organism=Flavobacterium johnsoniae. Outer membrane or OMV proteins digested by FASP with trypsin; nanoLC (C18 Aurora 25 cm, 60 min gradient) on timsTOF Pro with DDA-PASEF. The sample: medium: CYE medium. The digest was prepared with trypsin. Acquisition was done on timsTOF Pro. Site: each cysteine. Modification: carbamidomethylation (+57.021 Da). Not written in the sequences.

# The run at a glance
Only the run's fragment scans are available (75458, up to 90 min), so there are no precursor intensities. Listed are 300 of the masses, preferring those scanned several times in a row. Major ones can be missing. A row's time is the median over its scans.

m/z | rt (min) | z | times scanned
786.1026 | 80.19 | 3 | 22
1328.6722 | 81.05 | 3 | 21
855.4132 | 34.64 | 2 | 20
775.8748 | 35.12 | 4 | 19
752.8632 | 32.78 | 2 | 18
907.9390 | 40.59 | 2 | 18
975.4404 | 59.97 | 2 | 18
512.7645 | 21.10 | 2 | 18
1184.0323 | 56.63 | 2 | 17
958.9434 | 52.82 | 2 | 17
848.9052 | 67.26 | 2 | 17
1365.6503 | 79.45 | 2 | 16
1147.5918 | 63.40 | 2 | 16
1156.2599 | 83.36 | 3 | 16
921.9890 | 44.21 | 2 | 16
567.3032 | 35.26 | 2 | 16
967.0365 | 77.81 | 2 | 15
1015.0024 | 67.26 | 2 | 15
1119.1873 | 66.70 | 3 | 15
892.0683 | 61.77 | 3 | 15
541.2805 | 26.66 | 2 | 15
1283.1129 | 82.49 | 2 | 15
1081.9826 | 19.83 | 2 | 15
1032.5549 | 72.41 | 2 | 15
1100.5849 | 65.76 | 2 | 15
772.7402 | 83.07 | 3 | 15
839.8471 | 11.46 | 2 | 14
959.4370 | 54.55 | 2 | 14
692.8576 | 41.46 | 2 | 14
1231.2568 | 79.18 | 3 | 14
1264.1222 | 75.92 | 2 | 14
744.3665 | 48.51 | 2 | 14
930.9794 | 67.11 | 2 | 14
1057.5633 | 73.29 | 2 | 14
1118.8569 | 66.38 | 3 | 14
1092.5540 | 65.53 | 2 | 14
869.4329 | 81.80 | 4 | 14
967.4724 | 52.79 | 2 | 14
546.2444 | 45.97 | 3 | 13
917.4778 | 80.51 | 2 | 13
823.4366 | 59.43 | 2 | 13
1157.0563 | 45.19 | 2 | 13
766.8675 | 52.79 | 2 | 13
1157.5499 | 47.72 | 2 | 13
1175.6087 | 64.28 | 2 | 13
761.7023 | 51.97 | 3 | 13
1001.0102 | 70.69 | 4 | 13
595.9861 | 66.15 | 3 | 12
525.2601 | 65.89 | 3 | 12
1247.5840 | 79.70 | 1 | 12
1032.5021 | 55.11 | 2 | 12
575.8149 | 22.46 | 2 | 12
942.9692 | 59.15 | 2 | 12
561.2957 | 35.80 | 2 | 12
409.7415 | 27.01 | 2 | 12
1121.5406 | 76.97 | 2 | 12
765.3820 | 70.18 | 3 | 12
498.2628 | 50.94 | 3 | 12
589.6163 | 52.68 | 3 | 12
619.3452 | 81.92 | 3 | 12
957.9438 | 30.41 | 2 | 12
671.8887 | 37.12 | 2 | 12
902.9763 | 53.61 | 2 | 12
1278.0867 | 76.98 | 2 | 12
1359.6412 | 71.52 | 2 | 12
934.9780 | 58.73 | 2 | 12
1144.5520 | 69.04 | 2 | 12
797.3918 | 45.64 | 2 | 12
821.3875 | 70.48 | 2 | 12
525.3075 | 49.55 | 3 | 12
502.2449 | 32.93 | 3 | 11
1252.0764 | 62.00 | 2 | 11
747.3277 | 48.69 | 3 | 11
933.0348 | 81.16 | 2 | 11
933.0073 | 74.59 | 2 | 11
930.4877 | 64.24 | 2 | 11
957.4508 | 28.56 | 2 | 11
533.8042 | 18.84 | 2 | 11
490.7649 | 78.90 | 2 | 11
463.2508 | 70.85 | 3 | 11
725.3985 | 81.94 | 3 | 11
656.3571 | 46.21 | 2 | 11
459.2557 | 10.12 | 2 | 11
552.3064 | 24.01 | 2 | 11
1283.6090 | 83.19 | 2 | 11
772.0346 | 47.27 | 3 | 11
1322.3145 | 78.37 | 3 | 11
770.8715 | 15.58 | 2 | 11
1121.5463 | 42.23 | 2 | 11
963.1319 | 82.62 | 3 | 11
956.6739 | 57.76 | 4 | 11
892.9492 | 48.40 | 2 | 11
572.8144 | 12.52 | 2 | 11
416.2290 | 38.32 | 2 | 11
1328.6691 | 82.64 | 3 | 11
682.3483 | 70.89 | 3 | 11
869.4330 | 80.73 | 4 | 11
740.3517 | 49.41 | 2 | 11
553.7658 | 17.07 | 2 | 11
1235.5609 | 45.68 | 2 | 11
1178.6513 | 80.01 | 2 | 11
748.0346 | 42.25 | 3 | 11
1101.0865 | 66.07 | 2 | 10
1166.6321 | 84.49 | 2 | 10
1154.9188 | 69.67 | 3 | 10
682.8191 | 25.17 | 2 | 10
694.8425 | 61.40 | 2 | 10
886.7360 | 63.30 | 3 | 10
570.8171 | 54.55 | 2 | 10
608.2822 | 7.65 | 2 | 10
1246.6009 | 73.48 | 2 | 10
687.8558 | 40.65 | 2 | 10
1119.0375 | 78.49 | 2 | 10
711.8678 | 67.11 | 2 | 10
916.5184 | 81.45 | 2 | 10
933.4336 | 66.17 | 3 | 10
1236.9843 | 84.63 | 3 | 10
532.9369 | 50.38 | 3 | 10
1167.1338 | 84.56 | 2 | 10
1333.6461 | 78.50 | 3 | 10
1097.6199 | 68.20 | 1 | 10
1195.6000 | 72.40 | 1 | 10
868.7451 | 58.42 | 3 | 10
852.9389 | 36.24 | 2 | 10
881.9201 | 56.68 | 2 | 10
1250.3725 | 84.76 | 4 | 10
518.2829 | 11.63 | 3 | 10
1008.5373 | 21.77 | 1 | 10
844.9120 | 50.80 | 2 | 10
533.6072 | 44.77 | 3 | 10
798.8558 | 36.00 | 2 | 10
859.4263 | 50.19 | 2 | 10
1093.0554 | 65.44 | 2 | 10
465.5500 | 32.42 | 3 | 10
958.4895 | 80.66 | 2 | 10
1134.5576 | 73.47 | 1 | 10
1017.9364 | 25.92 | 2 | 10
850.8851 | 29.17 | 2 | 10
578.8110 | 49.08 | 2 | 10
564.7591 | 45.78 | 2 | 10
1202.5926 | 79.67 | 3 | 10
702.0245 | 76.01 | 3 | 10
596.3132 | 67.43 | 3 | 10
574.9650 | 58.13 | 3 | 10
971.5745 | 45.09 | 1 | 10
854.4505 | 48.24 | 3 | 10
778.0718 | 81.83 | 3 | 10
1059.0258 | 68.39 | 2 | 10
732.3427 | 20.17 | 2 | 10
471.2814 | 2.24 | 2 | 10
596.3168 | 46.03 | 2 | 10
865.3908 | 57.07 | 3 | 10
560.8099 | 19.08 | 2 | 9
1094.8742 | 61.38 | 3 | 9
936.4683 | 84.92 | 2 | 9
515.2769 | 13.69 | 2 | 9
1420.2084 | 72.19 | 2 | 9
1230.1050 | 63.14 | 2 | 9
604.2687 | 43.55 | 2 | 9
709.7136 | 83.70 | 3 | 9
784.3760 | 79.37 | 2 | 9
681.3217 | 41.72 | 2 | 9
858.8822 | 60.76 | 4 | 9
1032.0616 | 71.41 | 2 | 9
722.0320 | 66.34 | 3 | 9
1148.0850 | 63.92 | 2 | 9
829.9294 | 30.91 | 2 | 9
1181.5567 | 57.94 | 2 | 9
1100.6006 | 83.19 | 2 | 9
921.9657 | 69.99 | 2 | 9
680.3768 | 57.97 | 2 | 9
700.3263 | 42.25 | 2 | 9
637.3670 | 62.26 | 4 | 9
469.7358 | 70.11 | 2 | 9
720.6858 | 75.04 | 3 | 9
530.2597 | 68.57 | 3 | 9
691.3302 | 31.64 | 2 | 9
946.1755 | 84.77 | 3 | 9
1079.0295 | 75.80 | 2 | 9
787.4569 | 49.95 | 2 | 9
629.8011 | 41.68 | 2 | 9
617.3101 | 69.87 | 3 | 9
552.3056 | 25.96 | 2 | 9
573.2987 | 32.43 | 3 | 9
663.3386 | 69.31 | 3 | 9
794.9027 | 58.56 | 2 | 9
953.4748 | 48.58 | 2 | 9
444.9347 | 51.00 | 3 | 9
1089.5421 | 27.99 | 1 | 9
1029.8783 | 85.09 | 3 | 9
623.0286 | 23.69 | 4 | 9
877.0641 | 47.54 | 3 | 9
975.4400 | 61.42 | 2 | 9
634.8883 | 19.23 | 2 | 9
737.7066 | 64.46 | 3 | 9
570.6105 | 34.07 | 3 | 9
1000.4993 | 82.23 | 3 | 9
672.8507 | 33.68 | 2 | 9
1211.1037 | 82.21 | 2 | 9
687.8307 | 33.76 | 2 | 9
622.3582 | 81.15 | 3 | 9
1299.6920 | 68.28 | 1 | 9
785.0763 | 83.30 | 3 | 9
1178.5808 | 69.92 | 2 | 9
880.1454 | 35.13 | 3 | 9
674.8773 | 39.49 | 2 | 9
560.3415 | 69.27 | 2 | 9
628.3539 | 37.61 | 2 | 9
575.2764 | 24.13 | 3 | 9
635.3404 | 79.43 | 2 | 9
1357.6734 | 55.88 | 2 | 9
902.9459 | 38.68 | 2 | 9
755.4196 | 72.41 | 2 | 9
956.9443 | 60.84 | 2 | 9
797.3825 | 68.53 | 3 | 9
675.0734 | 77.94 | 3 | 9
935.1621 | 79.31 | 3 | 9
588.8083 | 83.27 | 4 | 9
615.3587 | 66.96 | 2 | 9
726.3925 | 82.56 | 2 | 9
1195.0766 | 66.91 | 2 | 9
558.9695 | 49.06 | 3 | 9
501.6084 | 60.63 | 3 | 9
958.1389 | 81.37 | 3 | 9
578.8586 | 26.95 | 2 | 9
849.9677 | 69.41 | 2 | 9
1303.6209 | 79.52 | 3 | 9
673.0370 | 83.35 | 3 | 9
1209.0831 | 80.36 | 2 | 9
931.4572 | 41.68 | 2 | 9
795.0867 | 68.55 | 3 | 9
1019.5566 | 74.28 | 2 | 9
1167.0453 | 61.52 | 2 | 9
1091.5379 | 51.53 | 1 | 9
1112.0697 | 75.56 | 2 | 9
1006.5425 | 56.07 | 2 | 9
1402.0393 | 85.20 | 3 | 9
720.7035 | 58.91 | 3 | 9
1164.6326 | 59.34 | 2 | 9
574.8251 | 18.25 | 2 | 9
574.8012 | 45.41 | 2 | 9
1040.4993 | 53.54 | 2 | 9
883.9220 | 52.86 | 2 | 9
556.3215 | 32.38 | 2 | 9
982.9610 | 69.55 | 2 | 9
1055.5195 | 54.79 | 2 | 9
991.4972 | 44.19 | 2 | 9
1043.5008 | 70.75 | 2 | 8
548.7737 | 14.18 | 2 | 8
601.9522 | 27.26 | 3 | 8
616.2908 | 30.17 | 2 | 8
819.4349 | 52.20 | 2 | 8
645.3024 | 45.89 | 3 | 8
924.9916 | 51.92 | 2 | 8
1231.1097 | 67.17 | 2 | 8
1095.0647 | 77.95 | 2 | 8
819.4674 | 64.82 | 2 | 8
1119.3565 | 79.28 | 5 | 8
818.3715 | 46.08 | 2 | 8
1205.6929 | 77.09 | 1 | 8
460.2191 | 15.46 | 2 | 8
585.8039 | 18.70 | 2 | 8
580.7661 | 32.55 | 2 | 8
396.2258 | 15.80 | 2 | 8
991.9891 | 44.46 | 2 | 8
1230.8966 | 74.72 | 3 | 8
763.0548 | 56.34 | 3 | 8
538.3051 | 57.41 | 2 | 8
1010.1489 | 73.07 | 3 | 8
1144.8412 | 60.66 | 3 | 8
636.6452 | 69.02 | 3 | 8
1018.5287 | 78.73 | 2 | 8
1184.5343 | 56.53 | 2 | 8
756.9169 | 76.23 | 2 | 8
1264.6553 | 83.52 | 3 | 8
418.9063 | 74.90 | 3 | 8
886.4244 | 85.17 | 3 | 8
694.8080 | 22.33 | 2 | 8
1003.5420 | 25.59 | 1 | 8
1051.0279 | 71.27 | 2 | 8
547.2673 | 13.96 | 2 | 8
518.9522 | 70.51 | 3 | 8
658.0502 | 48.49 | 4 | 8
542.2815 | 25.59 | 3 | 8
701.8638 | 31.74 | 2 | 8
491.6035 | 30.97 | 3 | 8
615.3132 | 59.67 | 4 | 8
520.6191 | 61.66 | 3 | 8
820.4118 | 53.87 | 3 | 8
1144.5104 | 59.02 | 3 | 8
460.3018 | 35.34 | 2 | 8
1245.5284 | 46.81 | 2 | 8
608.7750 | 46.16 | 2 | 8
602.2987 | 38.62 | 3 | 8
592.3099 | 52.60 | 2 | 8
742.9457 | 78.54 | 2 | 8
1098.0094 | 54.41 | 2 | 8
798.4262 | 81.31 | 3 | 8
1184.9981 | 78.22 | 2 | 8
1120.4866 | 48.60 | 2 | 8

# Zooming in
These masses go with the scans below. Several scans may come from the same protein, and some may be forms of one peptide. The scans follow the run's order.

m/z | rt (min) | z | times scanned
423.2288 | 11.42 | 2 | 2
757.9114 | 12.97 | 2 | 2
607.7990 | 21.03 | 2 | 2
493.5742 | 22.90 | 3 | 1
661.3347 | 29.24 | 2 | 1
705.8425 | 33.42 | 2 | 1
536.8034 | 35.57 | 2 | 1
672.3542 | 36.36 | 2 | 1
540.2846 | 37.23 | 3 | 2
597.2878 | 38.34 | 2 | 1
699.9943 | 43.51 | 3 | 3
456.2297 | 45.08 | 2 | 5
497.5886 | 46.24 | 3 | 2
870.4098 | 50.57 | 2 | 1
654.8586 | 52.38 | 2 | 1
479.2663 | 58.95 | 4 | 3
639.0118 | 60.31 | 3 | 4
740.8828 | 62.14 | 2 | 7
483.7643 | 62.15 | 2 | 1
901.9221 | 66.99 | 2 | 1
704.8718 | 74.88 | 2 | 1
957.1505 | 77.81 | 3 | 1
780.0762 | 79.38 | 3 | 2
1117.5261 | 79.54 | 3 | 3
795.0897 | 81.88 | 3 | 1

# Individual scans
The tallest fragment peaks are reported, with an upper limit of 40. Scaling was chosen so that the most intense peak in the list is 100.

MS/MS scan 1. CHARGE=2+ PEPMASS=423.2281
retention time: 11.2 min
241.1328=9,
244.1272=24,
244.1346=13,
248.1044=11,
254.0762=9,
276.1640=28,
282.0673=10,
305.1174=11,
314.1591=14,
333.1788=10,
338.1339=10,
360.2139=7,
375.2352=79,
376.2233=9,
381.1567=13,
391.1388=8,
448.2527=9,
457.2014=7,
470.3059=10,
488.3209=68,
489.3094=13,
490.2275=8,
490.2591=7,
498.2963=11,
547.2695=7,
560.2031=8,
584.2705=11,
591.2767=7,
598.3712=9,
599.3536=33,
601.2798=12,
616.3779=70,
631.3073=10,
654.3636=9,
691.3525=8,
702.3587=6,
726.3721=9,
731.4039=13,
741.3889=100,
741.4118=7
Likeliest peptide: NDQLVTR
ID confidence: 99%
Other contenders: nothing close
Explained peaks: 276.16 is y2; 375.24 is y3; 470.31 is y4-H2O; 488.32 is y4; 598.37 is y5-H2O; 599.35 is y5-NH3; 616.38 is y5; 731.40 is y6

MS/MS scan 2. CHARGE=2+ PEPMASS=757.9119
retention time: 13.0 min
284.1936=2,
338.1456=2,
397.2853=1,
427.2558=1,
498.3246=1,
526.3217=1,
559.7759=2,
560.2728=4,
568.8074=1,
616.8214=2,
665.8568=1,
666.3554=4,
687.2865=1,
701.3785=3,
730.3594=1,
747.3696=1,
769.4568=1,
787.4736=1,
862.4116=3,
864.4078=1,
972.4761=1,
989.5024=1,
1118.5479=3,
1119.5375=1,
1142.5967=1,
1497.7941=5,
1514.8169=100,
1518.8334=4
Likeliest peptide: IAVIEKDNEEAKR
ID confidence: 90%
Other contenders: nothing close
Explained peaks: 284.19 is b3; 397.29 is b4; 526.32 is b5; 559.78 is y9++; 665.86 is y11++; 701.38 is y12++; 769.46 is b7; 972.48 is y8-NH3; 989.50 is y8; 1118.55 is y9; 1514.82 is precursor

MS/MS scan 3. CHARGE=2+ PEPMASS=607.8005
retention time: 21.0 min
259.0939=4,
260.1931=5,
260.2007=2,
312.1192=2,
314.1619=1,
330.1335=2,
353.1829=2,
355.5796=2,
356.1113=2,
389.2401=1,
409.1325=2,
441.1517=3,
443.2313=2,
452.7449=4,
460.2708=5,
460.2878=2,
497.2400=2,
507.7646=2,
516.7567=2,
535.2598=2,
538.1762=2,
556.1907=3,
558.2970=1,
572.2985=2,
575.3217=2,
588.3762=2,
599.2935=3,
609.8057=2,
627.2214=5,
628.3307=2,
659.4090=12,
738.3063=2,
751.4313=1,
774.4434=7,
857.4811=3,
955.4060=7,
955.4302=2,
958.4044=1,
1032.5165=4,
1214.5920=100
Likeliest peptide: [-17.0265]-QAEEDAKAELK
ID confidence: 99%
Other contenders: nothing close
Explained peaks: 260.19 is y2; 312.12 is b3; 389.24 is y3; 443.23 is y8-H2O++; 460.27 is y4; 507.76 is y9-H2O++; 516.76 is y9++; 538.18 is b5-H2O; 556.19 is b5; 588.38 is y5; 599.29 is precursor-NH3++; 627.22 is b6; 659.41 is y6; 738.31 is b7-NH3; 774.44 is y7; 955.41 is b9; 1032.52 is y9; 1214.59 is precursor

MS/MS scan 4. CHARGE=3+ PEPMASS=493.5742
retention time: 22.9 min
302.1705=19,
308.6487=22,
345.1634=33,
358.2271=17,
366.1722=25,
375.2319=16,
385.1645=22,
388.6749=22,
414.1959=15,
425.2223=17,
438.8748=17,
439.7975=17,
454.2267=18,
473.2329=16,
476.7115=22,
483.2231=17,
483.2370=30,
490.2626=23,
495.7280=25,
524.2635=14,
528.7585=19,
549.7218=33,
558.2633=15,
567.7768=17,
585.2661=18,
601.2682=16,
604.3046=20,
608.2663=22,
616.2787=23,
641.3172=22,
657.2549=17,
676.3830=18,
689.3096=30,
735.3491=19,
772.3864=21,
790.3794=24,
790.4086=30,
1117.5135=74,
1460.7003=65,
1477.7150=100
Likeliest peptide: HDLWHSVNQNTK
ID confidence: 99%
Other contenders: nothing close
Explained peaks: 345.16 is b5++; 366.17 is b3; 388.67 is b6++; 473.23 is y4-NH3; 490.26 is y4; 524.26 is internal-LWHS; 604.30 is y5; 616.28 is b10++; 689.31 is b5; 772.39 is y7-H2O; 790.41 is y7; 1117.51 is b9

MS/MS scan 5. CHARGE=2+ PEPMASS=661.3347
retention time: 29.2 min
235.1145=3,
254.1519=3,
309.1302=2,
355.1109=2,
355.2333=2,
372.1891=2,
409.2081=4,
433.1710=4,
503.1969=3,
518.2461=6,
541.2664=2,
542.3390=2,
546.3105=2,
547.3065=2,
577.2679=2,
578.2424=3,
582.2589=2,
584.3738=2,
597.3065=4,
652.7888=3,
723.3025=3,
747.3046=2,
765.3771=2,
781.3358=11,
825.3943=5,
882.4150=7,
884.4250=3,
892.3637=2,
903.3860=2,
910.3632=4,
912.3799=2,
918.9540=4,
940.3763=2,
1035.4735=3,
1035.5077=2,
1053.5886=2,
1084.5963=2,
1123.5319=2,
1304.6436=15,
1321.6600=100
Likeliest peptide: KALVEAEGDFDK
ID confidence: 90%
Other contenders: nothing close
Explained peaks: 409.21 is y3; 781.34 is y7; 892.36 is y8-H2O; 910.36 is y8; 1321.66 is precursor

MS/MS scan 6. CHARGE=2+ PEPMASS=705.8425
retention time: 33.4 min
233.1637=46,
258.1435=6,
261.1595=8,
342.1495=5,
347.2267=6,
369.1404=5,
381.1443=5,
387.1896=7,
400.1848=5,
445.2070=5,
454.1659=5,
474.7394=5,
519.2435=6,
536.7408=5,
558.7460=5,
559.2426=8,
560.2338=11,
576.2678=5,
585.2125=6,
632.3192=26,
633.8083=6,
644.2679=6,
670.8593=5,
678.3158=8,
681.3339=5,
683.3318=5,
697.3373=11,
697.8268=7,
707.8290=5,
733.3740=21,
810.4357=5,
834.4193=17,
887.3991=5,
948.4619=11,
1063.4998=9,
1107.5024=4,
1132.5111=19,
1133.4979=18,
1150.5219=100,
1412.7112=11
Likeliest peptide: FISDNTTLDQEK
ID confidence: 99%
Other contenders: nothing close
Explained peaks: 233.16 is a2; 258.14 is y2-H2O; 261.16 is b2; 387.19 is y3-NH3; 445.21 is b4-H2O; 474.74 is y8++; 519.24 is y4; 559.24 is b5-H2O; 560.23 is b5-NH3; 632.32 is y5; 678.32 is b6; 697.34 is precursor-NH3++; 733.37 is y6; 834.42 is y7; 948.46 is y8; 1063.50 is y9; 1132.51 is y10-H2O; 1133.50 is y10-NH3; 1150.52 is y10

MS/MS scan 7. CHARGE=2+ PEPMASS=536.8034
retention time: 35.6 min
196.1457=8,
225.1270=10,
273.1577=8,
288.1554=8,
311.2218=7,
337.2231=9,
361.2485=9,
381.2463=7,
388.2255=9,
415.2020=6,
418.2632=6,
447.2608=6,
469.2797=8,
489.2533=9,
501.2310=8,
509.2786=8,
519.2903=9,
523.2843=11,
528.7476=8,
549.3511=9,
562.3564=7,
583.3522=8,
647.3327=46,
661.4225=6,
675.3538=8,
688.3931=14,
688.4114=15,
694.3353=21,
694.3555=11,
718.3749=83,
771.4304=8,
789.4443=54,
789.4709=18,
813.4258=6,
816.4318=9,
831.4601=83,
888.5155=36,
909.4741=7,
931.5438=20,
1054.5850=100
Likeliest peptide: QLIADNGLTK
ID confidence: 99%
Other contenders: nothing close
Explained peaks: 225.13 is b2-NH3; 337.22 is b3-H2O; 361.25 is y3; 418.26 is y4; 523.28 is b5-H2O; 647.33 is y6; 694.36 is b7-H2O; 718.37 is y7; 831.46 is y8; 909.47 is b9-NH3

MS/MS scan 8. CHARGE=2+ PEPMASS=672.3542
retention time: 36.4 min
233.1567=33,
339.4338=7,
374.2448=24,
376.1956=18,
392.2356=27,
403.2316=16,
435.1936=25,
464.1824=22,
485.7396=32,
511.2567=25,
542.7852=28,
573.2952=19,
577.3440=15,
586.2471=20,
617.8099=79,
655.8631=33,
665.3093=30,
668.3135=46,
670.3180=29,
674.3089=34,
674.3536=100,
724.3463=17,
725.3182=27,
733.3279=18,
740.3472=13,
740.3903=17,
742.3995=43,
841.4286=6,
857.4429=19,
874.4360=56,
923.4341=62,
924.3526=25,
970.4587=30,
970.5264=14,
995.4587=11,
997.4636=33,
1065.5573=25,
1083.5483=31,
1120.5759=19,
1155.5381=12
Likeliest peptide: IFLETHNISNR
ID confidence: 99%
Other contenders: nothing close
Explained peaks: 374.24 is b3; 376.20 is y3; 485.74 is y8++; 740.39 is y6; 841.43 is y7; 970.46 is y8; 1065.56 is y9-H2O; 1083.55 is y9

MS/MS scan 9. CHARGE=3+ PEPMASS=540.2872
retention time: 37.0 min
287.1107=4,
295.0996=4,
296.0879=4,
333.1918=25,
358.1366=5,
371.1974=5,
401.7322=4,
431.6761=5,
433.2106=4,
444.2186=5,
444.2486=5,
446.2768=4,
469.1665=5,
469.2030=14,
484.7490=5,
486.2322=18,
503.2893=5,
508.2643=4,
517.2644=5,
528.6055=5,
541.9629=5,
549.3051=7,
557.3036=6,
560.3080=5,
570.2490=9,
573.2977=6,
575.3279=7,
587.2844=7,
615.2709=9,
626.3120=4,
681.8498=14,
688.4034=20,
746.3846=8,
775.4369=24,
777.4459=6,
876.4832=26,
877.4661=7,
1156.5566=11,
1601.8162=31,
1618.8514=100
Likeliest peptide: KQNDEKTSLEIWK
ID confidence: 99%
Other contenders: nothing close
Explained peaks: 333.19 is y2; 358.14 is internal-QND; 446.28 is y3; 469.20 is b4-NH3; 486.23 is b4; 557.30 is y4-H2O; 587.28 is b10++; 615.27 is b5; 681.85 is y11++; 688.40 is y5; 775.44 is y6; 876.48 is y7; 1156.56 is b10-NH3; 1618.85 is precursor

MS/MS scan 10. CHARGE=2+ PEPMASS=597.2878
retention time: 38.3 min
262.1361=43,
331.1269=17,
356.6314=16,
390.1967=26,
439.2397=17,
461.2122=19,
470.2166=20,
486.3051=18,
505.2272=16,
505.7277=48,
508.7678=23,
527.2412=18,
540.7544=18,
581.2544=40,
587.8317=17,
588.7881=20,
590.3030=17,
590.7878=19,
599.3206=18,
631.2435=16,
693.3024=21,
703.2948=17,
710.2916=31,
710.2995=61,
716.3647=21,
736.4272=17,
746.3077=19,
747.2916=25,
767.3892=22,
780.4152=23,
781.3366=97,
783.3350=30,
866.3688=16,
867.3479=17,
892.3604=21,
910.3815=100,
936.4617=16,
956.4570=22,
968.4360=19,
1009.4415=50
Likeliest peptide: ALVEAEGDFDK
ID confidence: 99%
Other contenders: nothing close
Explained peaks: 262.14 is y2; 505.23 is y9++; 581.25 is y5; 710.30 is y6; 781.34 is y7; 892.36 is y8-H2O; 910.38 is y8; 1009.44 is y9

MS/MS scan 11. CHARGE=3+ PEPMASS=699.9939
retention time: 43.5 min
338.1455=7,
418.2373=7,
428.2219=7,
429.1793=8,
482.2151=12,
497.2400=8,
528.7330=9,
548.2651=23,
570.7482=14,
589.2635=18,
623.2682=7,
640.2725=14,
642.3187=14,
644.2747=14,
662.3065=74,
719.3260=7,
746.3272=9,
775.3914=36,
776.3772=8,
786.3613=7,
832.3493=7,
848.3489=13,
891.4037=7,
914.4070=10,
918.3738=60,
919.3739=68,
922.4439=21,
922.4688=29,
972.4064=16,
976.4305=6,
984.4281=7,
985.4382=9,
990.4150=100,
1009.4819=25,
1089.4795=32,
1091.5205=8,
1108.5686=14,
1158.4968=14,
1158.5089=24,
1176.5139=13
Likeliest peptide: SDRESSEGAAVSFINADNTK
ID confidence: 90%
Other contenders: nothing close
Explained peaks: 548.27 is y5; 644.27 is b6-H2O; 662.31 is y6; 775.39 is y7; 848.35 is b8; 919.37 is b9; 922.47 is y8; 972.41 is b10-H2O; 976.43 is b19++; 990.42 is b10; 1009.48 is y9; 1089.48 is b11; 1091.52 is y10-NH3; 1108.57 is y10; 1158.50 is b12-H2O; 1176.51 is b12

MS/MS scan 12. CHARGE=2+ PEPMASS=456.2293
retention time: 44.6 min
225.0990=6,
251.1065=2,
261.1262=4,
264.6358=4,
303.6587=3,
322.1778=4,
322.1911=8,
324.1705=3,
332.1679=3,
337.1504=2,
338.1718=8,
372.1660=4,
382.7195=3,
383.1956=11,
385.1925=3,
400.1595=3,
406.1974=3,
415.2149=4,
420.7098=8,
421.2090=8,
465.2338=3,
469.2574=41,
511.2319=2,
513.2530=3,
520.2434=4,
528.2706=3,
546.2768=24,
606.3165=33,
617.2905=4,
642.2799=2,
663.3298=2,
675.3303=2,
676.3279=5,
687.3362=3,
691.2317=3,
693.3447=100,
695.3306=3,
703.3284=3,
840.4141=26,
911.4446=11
Likeliest peptide: AFSHFRF
ID confidence: 99%
Other contenders: nothing close
Explained peaks: 225.10 is internal-SH; 303.66 is y4++; 322.19 is y2; 338.17 is y5-H2O++; 372.17 is internal-FSH; 420.71 is y6++; 469.26 is y3; 528.27 is internal-SHFR; 606.32 is y4; 675.33 is y5-H2O; 676.33 is y5-NH3; 693.34 is y5; 840.41 is y6; 911.44 is precursor

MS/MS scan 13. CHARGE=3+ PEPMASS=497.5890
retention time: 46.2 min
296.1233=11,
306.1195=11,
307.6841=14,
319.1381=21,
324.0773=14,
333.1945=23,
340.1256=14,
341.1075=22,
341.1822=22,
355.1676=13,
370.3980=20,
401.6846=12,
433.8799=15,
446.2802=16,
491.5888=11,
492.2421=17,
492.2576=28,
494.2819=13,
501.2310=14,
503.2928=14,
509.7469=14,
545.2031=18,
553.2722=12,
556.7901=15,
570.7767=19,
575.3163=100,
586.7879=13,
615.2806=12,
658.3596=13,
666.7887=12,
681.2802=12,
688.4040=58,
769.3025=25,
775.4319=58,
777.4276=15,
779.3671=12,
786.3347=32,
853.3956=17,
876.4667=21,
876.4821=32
Against scan 9, this peptide measures about 128.09 Da lighter. The peaks in common include that scan's y2, y3, y5, y6 and y7.
Likeliest peptide: QNDEKTSLEIWK
ID confidence: 99%
Other contenders: nothing close
Explained peaks: 333.19 is y2; 340.13 is b3-H2O; 341.11 is b3-NH3; 446.28 is y3; 491.59 is precursor-H2O+++; 494.28 is y8-NH3++; 570.78 is b10-H2O++; 575.32 is y4; 615.28 is b5; 688.40 is y5; 775.43 is y6; 786.33 is b7-NH3; 876.48 is y7

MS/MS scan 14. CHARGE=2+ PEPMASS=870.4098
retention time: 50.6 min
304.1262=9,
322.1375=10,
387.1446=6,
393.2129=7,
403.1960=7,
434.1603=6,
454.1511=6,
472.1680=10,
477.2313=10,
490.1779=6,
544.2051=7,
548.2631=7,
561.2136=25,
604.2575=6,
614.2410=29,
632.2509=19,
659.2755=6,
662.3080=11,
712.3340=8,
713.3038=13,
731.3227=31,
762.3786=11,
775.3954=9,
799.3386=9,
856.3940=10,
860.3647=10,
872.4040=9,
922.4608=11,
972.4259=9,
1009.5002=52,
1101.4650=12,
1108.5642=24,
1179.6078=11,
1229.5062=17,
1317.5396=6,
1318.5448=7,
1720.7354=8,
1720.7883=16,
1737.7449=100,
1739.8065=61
Compared with scan 11, the neutral mass is about 358.15 Da lighter. Shared peaks include scan 11's y5, y6, y7, y8, y9 and y10. Shifted by that mass: scan 11's b9 to 561.21 (b6 here), b10 to 632.25 (b7 here), b11 to 731.32 (b8 here).
Likeliest peptide: ESSEGAAVSFINADNTK
ID confidence: 99%
Other contenders: nothing close
Explained peaks: 472.17 is b5-H2O; 477.23 is y4; 490.18 is b5; 548.26 is y5; 561.21 is b6; 604.26 is a7; 614.24 is b7-H2O; 632.25 is b7; 662.31 is y6; 713.30 is b8-H2O; 731.32 is b8; 762.38 is y15++; 775.40 is y7; 922.46 is y8; 1009.50 is y9; 1108.56 is y10; 1179.61 is y11; 1739.81 is precursor

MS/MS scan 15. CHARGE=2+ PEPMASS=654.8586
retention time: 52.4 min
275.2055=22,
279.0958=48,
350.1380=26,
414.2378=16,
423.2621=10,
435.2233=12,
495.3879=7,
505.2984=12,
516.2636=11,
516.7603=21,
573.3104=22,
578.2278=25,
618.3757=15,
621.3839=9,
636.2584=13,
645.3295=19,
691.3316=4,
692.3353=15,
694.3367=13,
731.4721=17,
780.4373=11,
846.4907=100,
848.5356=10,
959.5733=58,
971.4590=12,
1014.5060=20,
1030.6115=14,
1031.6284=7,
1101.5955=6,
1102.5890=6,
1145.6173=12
Likeliest peptide: YDAIDIIETKK
ID confidence: 99%
Other contenders: nothing close
Explained peaks: 275.21 is y2; 279.10 is b2; 350.14 is b3; 505.30 is y4; 618.38 is y5; 691.33 is b6; 731.47 is y6; 846.49 is y7; 959.57 is y8; 1030.61 is y9

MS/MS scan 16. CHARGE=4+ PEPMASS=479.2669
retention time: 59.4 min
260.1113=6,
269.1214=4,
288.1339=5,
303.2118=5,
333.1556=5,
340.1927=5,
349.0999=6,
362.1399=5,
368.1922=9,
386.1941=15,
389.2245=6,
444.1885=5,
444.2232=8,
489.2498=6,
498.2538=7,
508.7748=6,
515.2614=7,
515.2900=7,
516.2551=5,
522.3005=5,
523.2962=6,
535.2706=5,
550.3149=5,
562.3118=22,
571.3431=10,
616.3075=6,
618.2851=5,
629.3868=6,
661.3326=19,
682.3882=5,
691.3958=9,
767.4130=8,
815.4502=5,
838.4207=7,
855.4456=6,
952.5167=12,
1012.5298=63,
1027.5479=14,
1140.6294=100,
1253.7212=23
Likeliest peptide: VGGATFQIPMQIRPDRK
ID confidence: 90%
Other contenders: nothing close
Explained peaks: 303.21 is y2; 368.19 is b5-H2O; 515.26 is b6-H2O; 515.29 is y4; 522.30 is y8++; 562.31 is y9-NH3++; 661.33 is b7; 682.39 is y11-H2O++; 691.40 is y11++; 815.45 is y13++; 1140.63 is y9; 1253.72 is y10

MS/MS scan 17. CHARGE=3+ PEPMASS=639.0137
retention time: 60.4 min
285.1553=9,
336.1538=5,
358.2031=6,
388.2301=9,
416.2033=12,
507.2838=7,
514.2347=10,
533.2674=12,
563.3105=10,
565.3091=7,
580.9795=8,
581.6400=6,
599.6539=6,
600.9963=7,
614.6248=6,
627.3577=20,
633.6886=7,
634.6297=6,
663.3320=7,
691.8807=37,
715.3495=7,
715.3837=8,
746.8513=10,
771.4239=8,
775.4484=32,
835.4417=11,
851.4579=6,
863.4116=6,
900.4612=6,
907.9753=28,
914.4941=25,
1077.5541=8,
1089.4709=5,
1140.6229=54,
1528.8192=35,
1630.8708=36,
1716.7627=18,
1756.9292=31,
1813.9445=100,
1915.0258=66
Likeliest peptide: VGGATFQ[+0.9840]IPMQIRPDRK
ID confidence: 80%
Other contenders: anything else (20%)
Explained peaks: 285.16 is b4; 533.27 is b6; 627.36 is y10++; 691.88 is y11++; 851.46 is y14++; 1140.62 is y9; 1630.87 is y13; 1915.03 is precursor

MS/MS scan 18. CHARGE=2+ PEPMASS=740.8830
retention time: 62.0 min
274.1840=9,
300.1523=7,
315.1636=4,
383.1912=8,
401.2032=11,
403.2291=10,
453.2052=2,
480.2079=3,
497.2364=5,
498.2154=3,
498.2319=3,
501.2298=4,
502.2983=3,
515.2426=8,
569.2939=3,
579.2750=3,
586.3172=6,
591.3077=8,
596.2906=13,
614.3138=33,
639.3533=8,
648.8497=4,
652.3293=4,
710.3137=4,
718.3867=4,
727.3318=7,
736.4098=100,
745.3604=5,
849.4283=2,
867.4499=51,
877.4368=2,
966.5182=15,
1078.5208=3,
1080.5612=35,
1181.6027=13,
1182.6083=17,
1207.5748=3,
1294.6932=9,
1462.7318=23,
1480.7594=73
Likeliest peptide: DALTNVMPHVEVR
ID confidence: 99%
Other contenders: nothing close
Explained peaks: 274.18 is y2; 300.15 is b3; 315.16 is internal-TNV; 383.19 is b4-H2O; 401.20 is b4; 403.23 is y3; 497.24 is b5-H2O; 498.22 is b5-NH3; 502.30 is y4; 515.24 is b5; 586.32 is a6; 591.31 is y10++; 614.31 is b6; 639.35 is y5; 736.41 is y6; 745.36 is b7; 867.45 is y7; 966.52 is y8; 1080.56 is y9; 1181.60 is y10; 1182.61 is y10 M+1; 1207.57 is b11; 1294.69 is y11; 1480.76 is precursor

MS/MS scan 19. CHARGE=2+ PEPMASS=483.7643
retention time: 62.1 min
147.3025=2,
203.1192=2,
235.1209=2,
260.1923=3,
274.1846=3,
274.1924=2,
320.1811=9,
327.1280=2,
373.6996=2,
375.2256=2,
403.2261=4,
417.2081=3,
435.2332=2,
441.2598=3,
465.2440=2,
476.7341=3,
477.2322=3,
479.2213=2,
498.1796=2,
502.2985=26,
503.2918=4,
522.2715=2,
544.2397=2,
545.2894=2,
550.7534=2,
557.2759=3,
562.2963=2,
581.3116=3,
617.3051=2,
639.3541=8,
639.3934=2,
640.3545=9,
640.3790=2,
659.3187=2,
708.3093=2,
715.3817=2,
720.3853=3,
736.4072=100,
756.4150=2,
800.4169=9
Against scan 18, this peptide measures about 514.24 Da lighter. Recurring here: that scan's y2, y3, y4, y5 and y6.
Likeliest peptide: VMPHVEVR
ID confidence: 99%
Other contenders: nothing close
Explained peaks: 203.12 is a2; 274.18 is y2; 320.18 is y5++; 403.23 is y3; 465.24 is internal-HVEV; 502.30 is y4; 562.30 is internal-PHVEV; 639.35 is y5; 736.41 is y6

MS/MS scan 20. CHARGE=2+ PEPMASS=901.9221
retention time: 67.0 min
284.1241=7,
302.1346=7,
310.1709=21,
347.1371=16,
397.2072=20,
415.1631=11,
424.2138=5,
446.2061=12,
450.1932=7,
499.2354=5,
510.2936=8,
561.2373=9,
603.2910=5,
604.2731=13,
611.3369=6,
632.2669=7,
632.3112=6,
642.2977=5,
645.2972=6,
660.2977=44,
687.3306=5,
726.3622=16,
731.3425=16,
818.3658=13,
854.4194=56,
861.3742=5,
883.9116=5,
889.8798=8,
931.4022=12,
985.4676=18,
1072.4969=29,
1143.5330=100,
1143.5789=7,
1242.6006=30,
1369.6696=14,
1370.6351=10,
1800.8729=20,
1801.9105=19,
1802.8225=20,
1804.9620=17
Likeliest peptide: DVSMQVASMGADTLSYK
ID confidence: 99%
Other contenders: nothing close
Explained peaks: 284.12 is b3-H2O; 302.13 is b3; 310.17 is y2; 347.14 is internal-SMQ; 397.21 is y3; 415.16 is b4-H2O; 446.21 is internal-VSMQ; 510.29 is y4; 561.24 is b5; 611.34 is y5; 642.30 is b6-H2O; 660.30 is b6; 726.36 is y6; 731.34 is b7; 818.37 is b8; 854.42 is y8; 931.40 is b9-H2O; 985.47 is y9; 1072.50 is y10; 1143.53 is y11; 1242.60 is y12; 1370.64 is y13; 1802.82 is precursor

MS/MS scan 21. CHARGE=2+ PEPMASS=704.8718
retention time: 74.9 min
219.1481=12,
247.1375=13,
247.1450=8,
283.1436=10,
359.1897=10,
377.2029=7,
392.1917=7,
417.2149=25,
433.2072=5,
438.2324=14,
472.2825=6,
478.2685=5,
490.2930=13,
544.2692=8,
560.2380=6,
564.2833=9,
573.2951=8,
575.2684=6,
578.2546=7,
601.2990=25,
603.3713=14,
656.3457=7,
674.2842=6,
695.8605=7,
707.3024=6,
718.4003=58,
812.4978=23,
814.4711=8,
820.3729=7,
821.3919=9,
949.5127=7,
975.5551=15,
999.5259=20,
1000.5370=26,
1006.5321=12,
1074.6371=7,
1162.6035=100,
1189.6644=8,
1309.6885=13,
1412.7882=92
Likeliest peptide: VFYD[-18.0106]AIDIIETK
ID confidence: 85%
Other contenders: anything else (15%)
Explained peaks: 219.15 is a2; 247.15 is b2; 359.19 is y3-H2O; 377.20 is y3; 392.19 is b3-H2O; 472.28 is y4-H2O; 490.29 is y4; 573.30 is y10-NH3++; 578.25 is b5; 603.37 is y5; 695.86 is precursor-H2O++; 718.40 is y6; 814.47 is y7-NH3; 999.53 is y9; 1162.60 is y10; 1309.69 is y11

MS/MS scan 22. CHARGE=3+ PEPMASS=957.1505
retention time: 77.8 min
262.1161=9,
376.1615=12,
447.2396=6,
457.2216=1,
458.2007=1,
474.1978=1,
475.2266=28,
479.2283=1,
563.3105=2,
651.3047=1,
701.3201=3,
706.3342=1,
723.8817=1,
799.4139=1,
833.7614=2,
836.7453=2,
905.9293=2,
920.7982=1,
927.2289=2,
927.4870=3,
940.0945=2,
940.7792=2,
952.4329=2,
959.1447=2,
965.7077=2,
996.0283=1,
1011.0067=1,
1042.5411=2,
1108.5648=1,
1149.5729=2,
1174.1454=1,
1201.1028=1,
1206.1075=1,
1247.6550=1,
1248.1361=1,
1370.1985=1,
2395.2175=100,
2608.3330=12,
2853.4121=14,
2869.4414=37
Likeliest peptide: NFNVPDVPEYVIHNGNPISTVLDTSK
ID confidence: 60%
Other contenders: anything else (40%)
Explained peaks: 262.12 is b2; 376.16 is b3; 457.22 is b4-H2O; 458.20 is b4-NH3; 475.23 is b4; 563.31 is y5; 701.32 is internal-PDVPEY; 1042.54 is y19++; 1149.57 is y21++; 1247.66 is y23++; 2395.22 is y22; 2608.33 is y24; 2869.44 is precursor

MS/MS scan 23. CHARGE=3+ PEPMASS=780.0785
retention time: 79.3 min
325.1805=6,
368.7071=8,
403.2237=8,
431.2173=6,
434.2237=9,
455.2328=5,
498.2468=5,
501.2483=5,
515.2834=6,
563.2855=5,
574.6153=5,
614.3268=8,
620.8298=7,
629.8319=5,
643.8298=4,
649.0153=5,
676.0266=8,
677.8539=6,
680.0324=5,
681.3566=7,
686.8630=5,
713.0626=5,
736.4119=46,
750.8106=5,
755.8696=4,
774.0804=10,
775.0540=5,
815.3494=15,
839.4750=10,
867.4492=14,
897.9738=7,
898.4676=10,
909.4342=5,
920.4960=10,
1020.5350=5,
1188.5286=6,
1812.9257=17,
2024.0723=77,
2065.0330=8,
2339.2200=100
Relative to scan 18, the neutral mass is about 857.46 Da heavier. Recurring here: that scan's y3, y6 and y7. Moved by the same mass: that scan's b11 to 2065.03 (b18 here).
Likeliest peptide: TSLEIWKDALTNVMPHVEVR
ID confidence: 90%
Other contenders: nothing close
Explained peaks: 368.71 is y6++; 403.22 is y3; 431.22 is b4; 434.22 is y7++; 620.83 is b11-H2O++; 629.83 is b11++; 677.85 is b12-H2O++; 686.86 is b12++; 736.41 is y6; 774.08 is precursor-H2O+++; 867.45 is y7; 897.97 is y15++; 898.47 is y15++ M+1; 2065.03 is b18

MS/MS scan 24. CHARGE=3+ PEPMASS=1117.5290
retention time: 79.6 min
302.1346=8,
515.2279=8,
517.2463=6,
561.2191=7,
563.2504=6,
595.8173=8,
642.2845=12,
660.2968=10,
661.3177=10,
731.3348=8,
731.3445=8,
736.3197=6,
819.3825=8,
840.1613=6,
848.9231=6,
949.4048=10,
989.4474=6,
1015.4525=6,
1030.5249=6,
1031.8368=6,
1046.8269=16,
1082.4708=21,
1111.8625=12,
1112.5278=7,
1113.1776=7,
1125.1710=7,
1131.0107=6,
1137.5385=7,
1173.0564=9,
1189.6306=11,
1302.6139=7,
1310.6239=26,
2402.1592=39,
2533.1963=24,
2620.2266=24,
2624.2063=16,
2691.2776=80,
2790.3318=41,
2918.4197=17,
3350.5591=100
Relative to scan 20, this peptide measures about 1547.74 Da heavier. Shared peaks include scan 20's b3, b6 and b7. Shifted by that mass: that scan's y8 to 2402.16 (y22 here), y9 to 2533.20 (y23 here), y10 to 2620.23 (y24 here), y11 to 2691.28 (y25 here), y12 to 2790.33 (y26 here).
Likeliest peptide: DVSMQVASMGADTLSYKDFDPAFVESELAAR
ID confidence: 90%
Other contenders: nothing close
Explained peaks: 302.13 is b3; 642.28 is b6-H2O; 660.30 is b6; 731.33 is b7; 949.40 is b9; 1015.45 is b19-NH3++; 1111.86 is precursor-NH3+++; 1137.54 is y20++; 1173.06 is y21++; 1189.63 is y11; 1310.62 is y24++; 2402.16 is y22; 2533.20 is y23; 2620.23 is y24; 2691.28 is y25; 2790.33 is y26; 2918.42 is y27; 3350.56 is precursor

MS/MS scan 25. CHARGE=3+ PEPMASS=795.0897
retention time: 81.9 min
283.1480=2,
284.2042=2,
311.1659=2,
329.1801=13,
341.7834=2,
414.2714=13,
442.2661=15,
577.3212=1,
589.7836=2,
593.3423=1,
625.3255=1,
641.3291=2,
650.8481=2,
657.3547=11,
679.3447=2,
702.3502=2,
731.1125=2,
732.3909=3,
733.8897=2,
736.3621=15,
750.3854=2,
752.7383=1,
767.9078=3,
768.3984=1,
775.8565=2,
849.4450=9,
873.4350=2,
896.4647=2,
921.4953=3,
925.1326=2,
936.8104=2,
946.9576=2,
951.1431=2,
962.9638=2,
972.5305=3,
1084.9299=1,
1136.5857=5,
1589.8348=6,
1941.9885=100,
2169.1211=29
Likeliest peptide: ITNIPVDRPFFYAIGDFLER
ID confidence: 99%
Other contenders: nothing close
Explained peaks: 329.18 is b3; 414.27 is a4; 442.27 is b4; 577.32 is b10++; 650.85 is b11++; 679.34 is y5; 732.39 is b12++; 736.36 is y6; 767.91 is b13++; 849.45 is y7; 873.44 is y14++; 1941.99 is y16; 2169.12 is y18

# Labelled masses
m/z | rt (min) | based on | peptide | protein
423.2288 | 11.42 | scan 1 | NDQLVTR | rpsG
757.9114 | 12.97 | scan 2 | IAVIEKDNEEAKR | tsf
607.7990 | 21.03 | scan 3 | [-17.0265]-QAEEDAKAELK | tsf
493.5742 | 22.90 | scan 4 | HDLWHSVNQNTK | Glycosyltransferase involved in cell wall bisynthesis (A0A1M5P7C7)
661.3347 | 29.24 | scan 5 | KALVEAEGDFDK | tsf
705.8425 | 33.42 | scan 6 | FISDNTTLDQEK | tsf
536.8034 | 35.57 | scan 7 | QLIADNGLTK | Glycosyltransferase involved in cell wall bisynthesis (A0A1M5P7C7)
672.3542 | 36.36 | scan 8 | IFLETHNISNR | Glycosyltransferase involved in cell wall bisynthesis (A0A1M5P7C7)
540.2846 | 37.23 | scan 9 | KQNDEKTSLEIWK | rpsG
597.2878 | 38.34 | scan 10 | ALVEAEGDFDK | tsf
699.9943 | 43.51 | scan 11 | SDRESSEGAAVSFINADNTK | tsf
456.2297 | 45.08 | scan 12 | AFSHFRF | rpsG
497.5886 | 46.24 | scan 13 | QNDEKTSLEIWK | rpsG
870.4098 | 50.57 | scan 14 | ESSEGAAVSFINADNTK | tsf
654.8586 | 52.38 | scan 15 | YDAIDIIETKK | rpsG
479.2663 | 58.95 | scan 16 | VGGATFQIPMQIRPDRK | rpsG
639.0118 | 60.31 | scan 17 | VGGATFQ[+0.9840]IPMQIRPDRK (uncertain) | rpsG, if the peptide is right
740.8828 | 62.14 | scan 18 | DALTNVMPHVEVR | rpsG
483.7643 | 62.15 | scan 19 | VMPHVEVR | rpsG
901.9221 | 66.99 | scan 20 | DVSMQVASMGADTLSYK | tsf
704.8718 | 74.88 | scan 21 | VFYD[-18.0106]AIDIIETK | rpsG
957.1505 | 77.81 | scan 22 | NFNVPDVPEYVIHNGNPISTVLDTSK (uncertain) | Glycosyltransferase involved in cell wall bisynthesis (A0A1M5P7C7), if the peptide is right
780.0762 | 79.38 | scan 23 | TSLEIWKDALTNVMPHVEVR | rpsG
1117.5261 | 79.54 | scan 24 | DVSMQVASMGADTLSYKDFDPAFVESELAAR | tsf
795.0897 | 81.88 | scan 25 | ITNIPVDRPFFYAIGDFLER | Glycosyltransferase involved in cell wall bisynthesis (A0A1M5P7C7)

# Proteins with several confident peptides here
- Scans 1, 9, 12, 13, 15, 16, 18, 19, 21 and 23: 10 peptides of Small ribosomal subunit protein uS7 (rpsG, A5FMY4). These scans cover residues 18-24, 41-78, 82-98 and 152-158 of its 158 residues. Scan 17 may belong here too.
- Scans 2, 3, 5, 6, 10, 11, 14, 20 and 24: 9 peptides of Elongation factor Ts (tsf, A5FJI4). These scans cover residues 25-36, 53-72, 177-220, 244-254 and 274-285 of its 320 residues.
- Scans 4, 7, 8 and 25: 4 peptides of Glycosyltransferase involved in cell wall bisynthesis (SAMN05444388_105262, A0A1M5P7C7). These scans cover residues 5-15, 78-89, 174-193 and 227-236 of its 356 residues. Scan 22 may belong here too.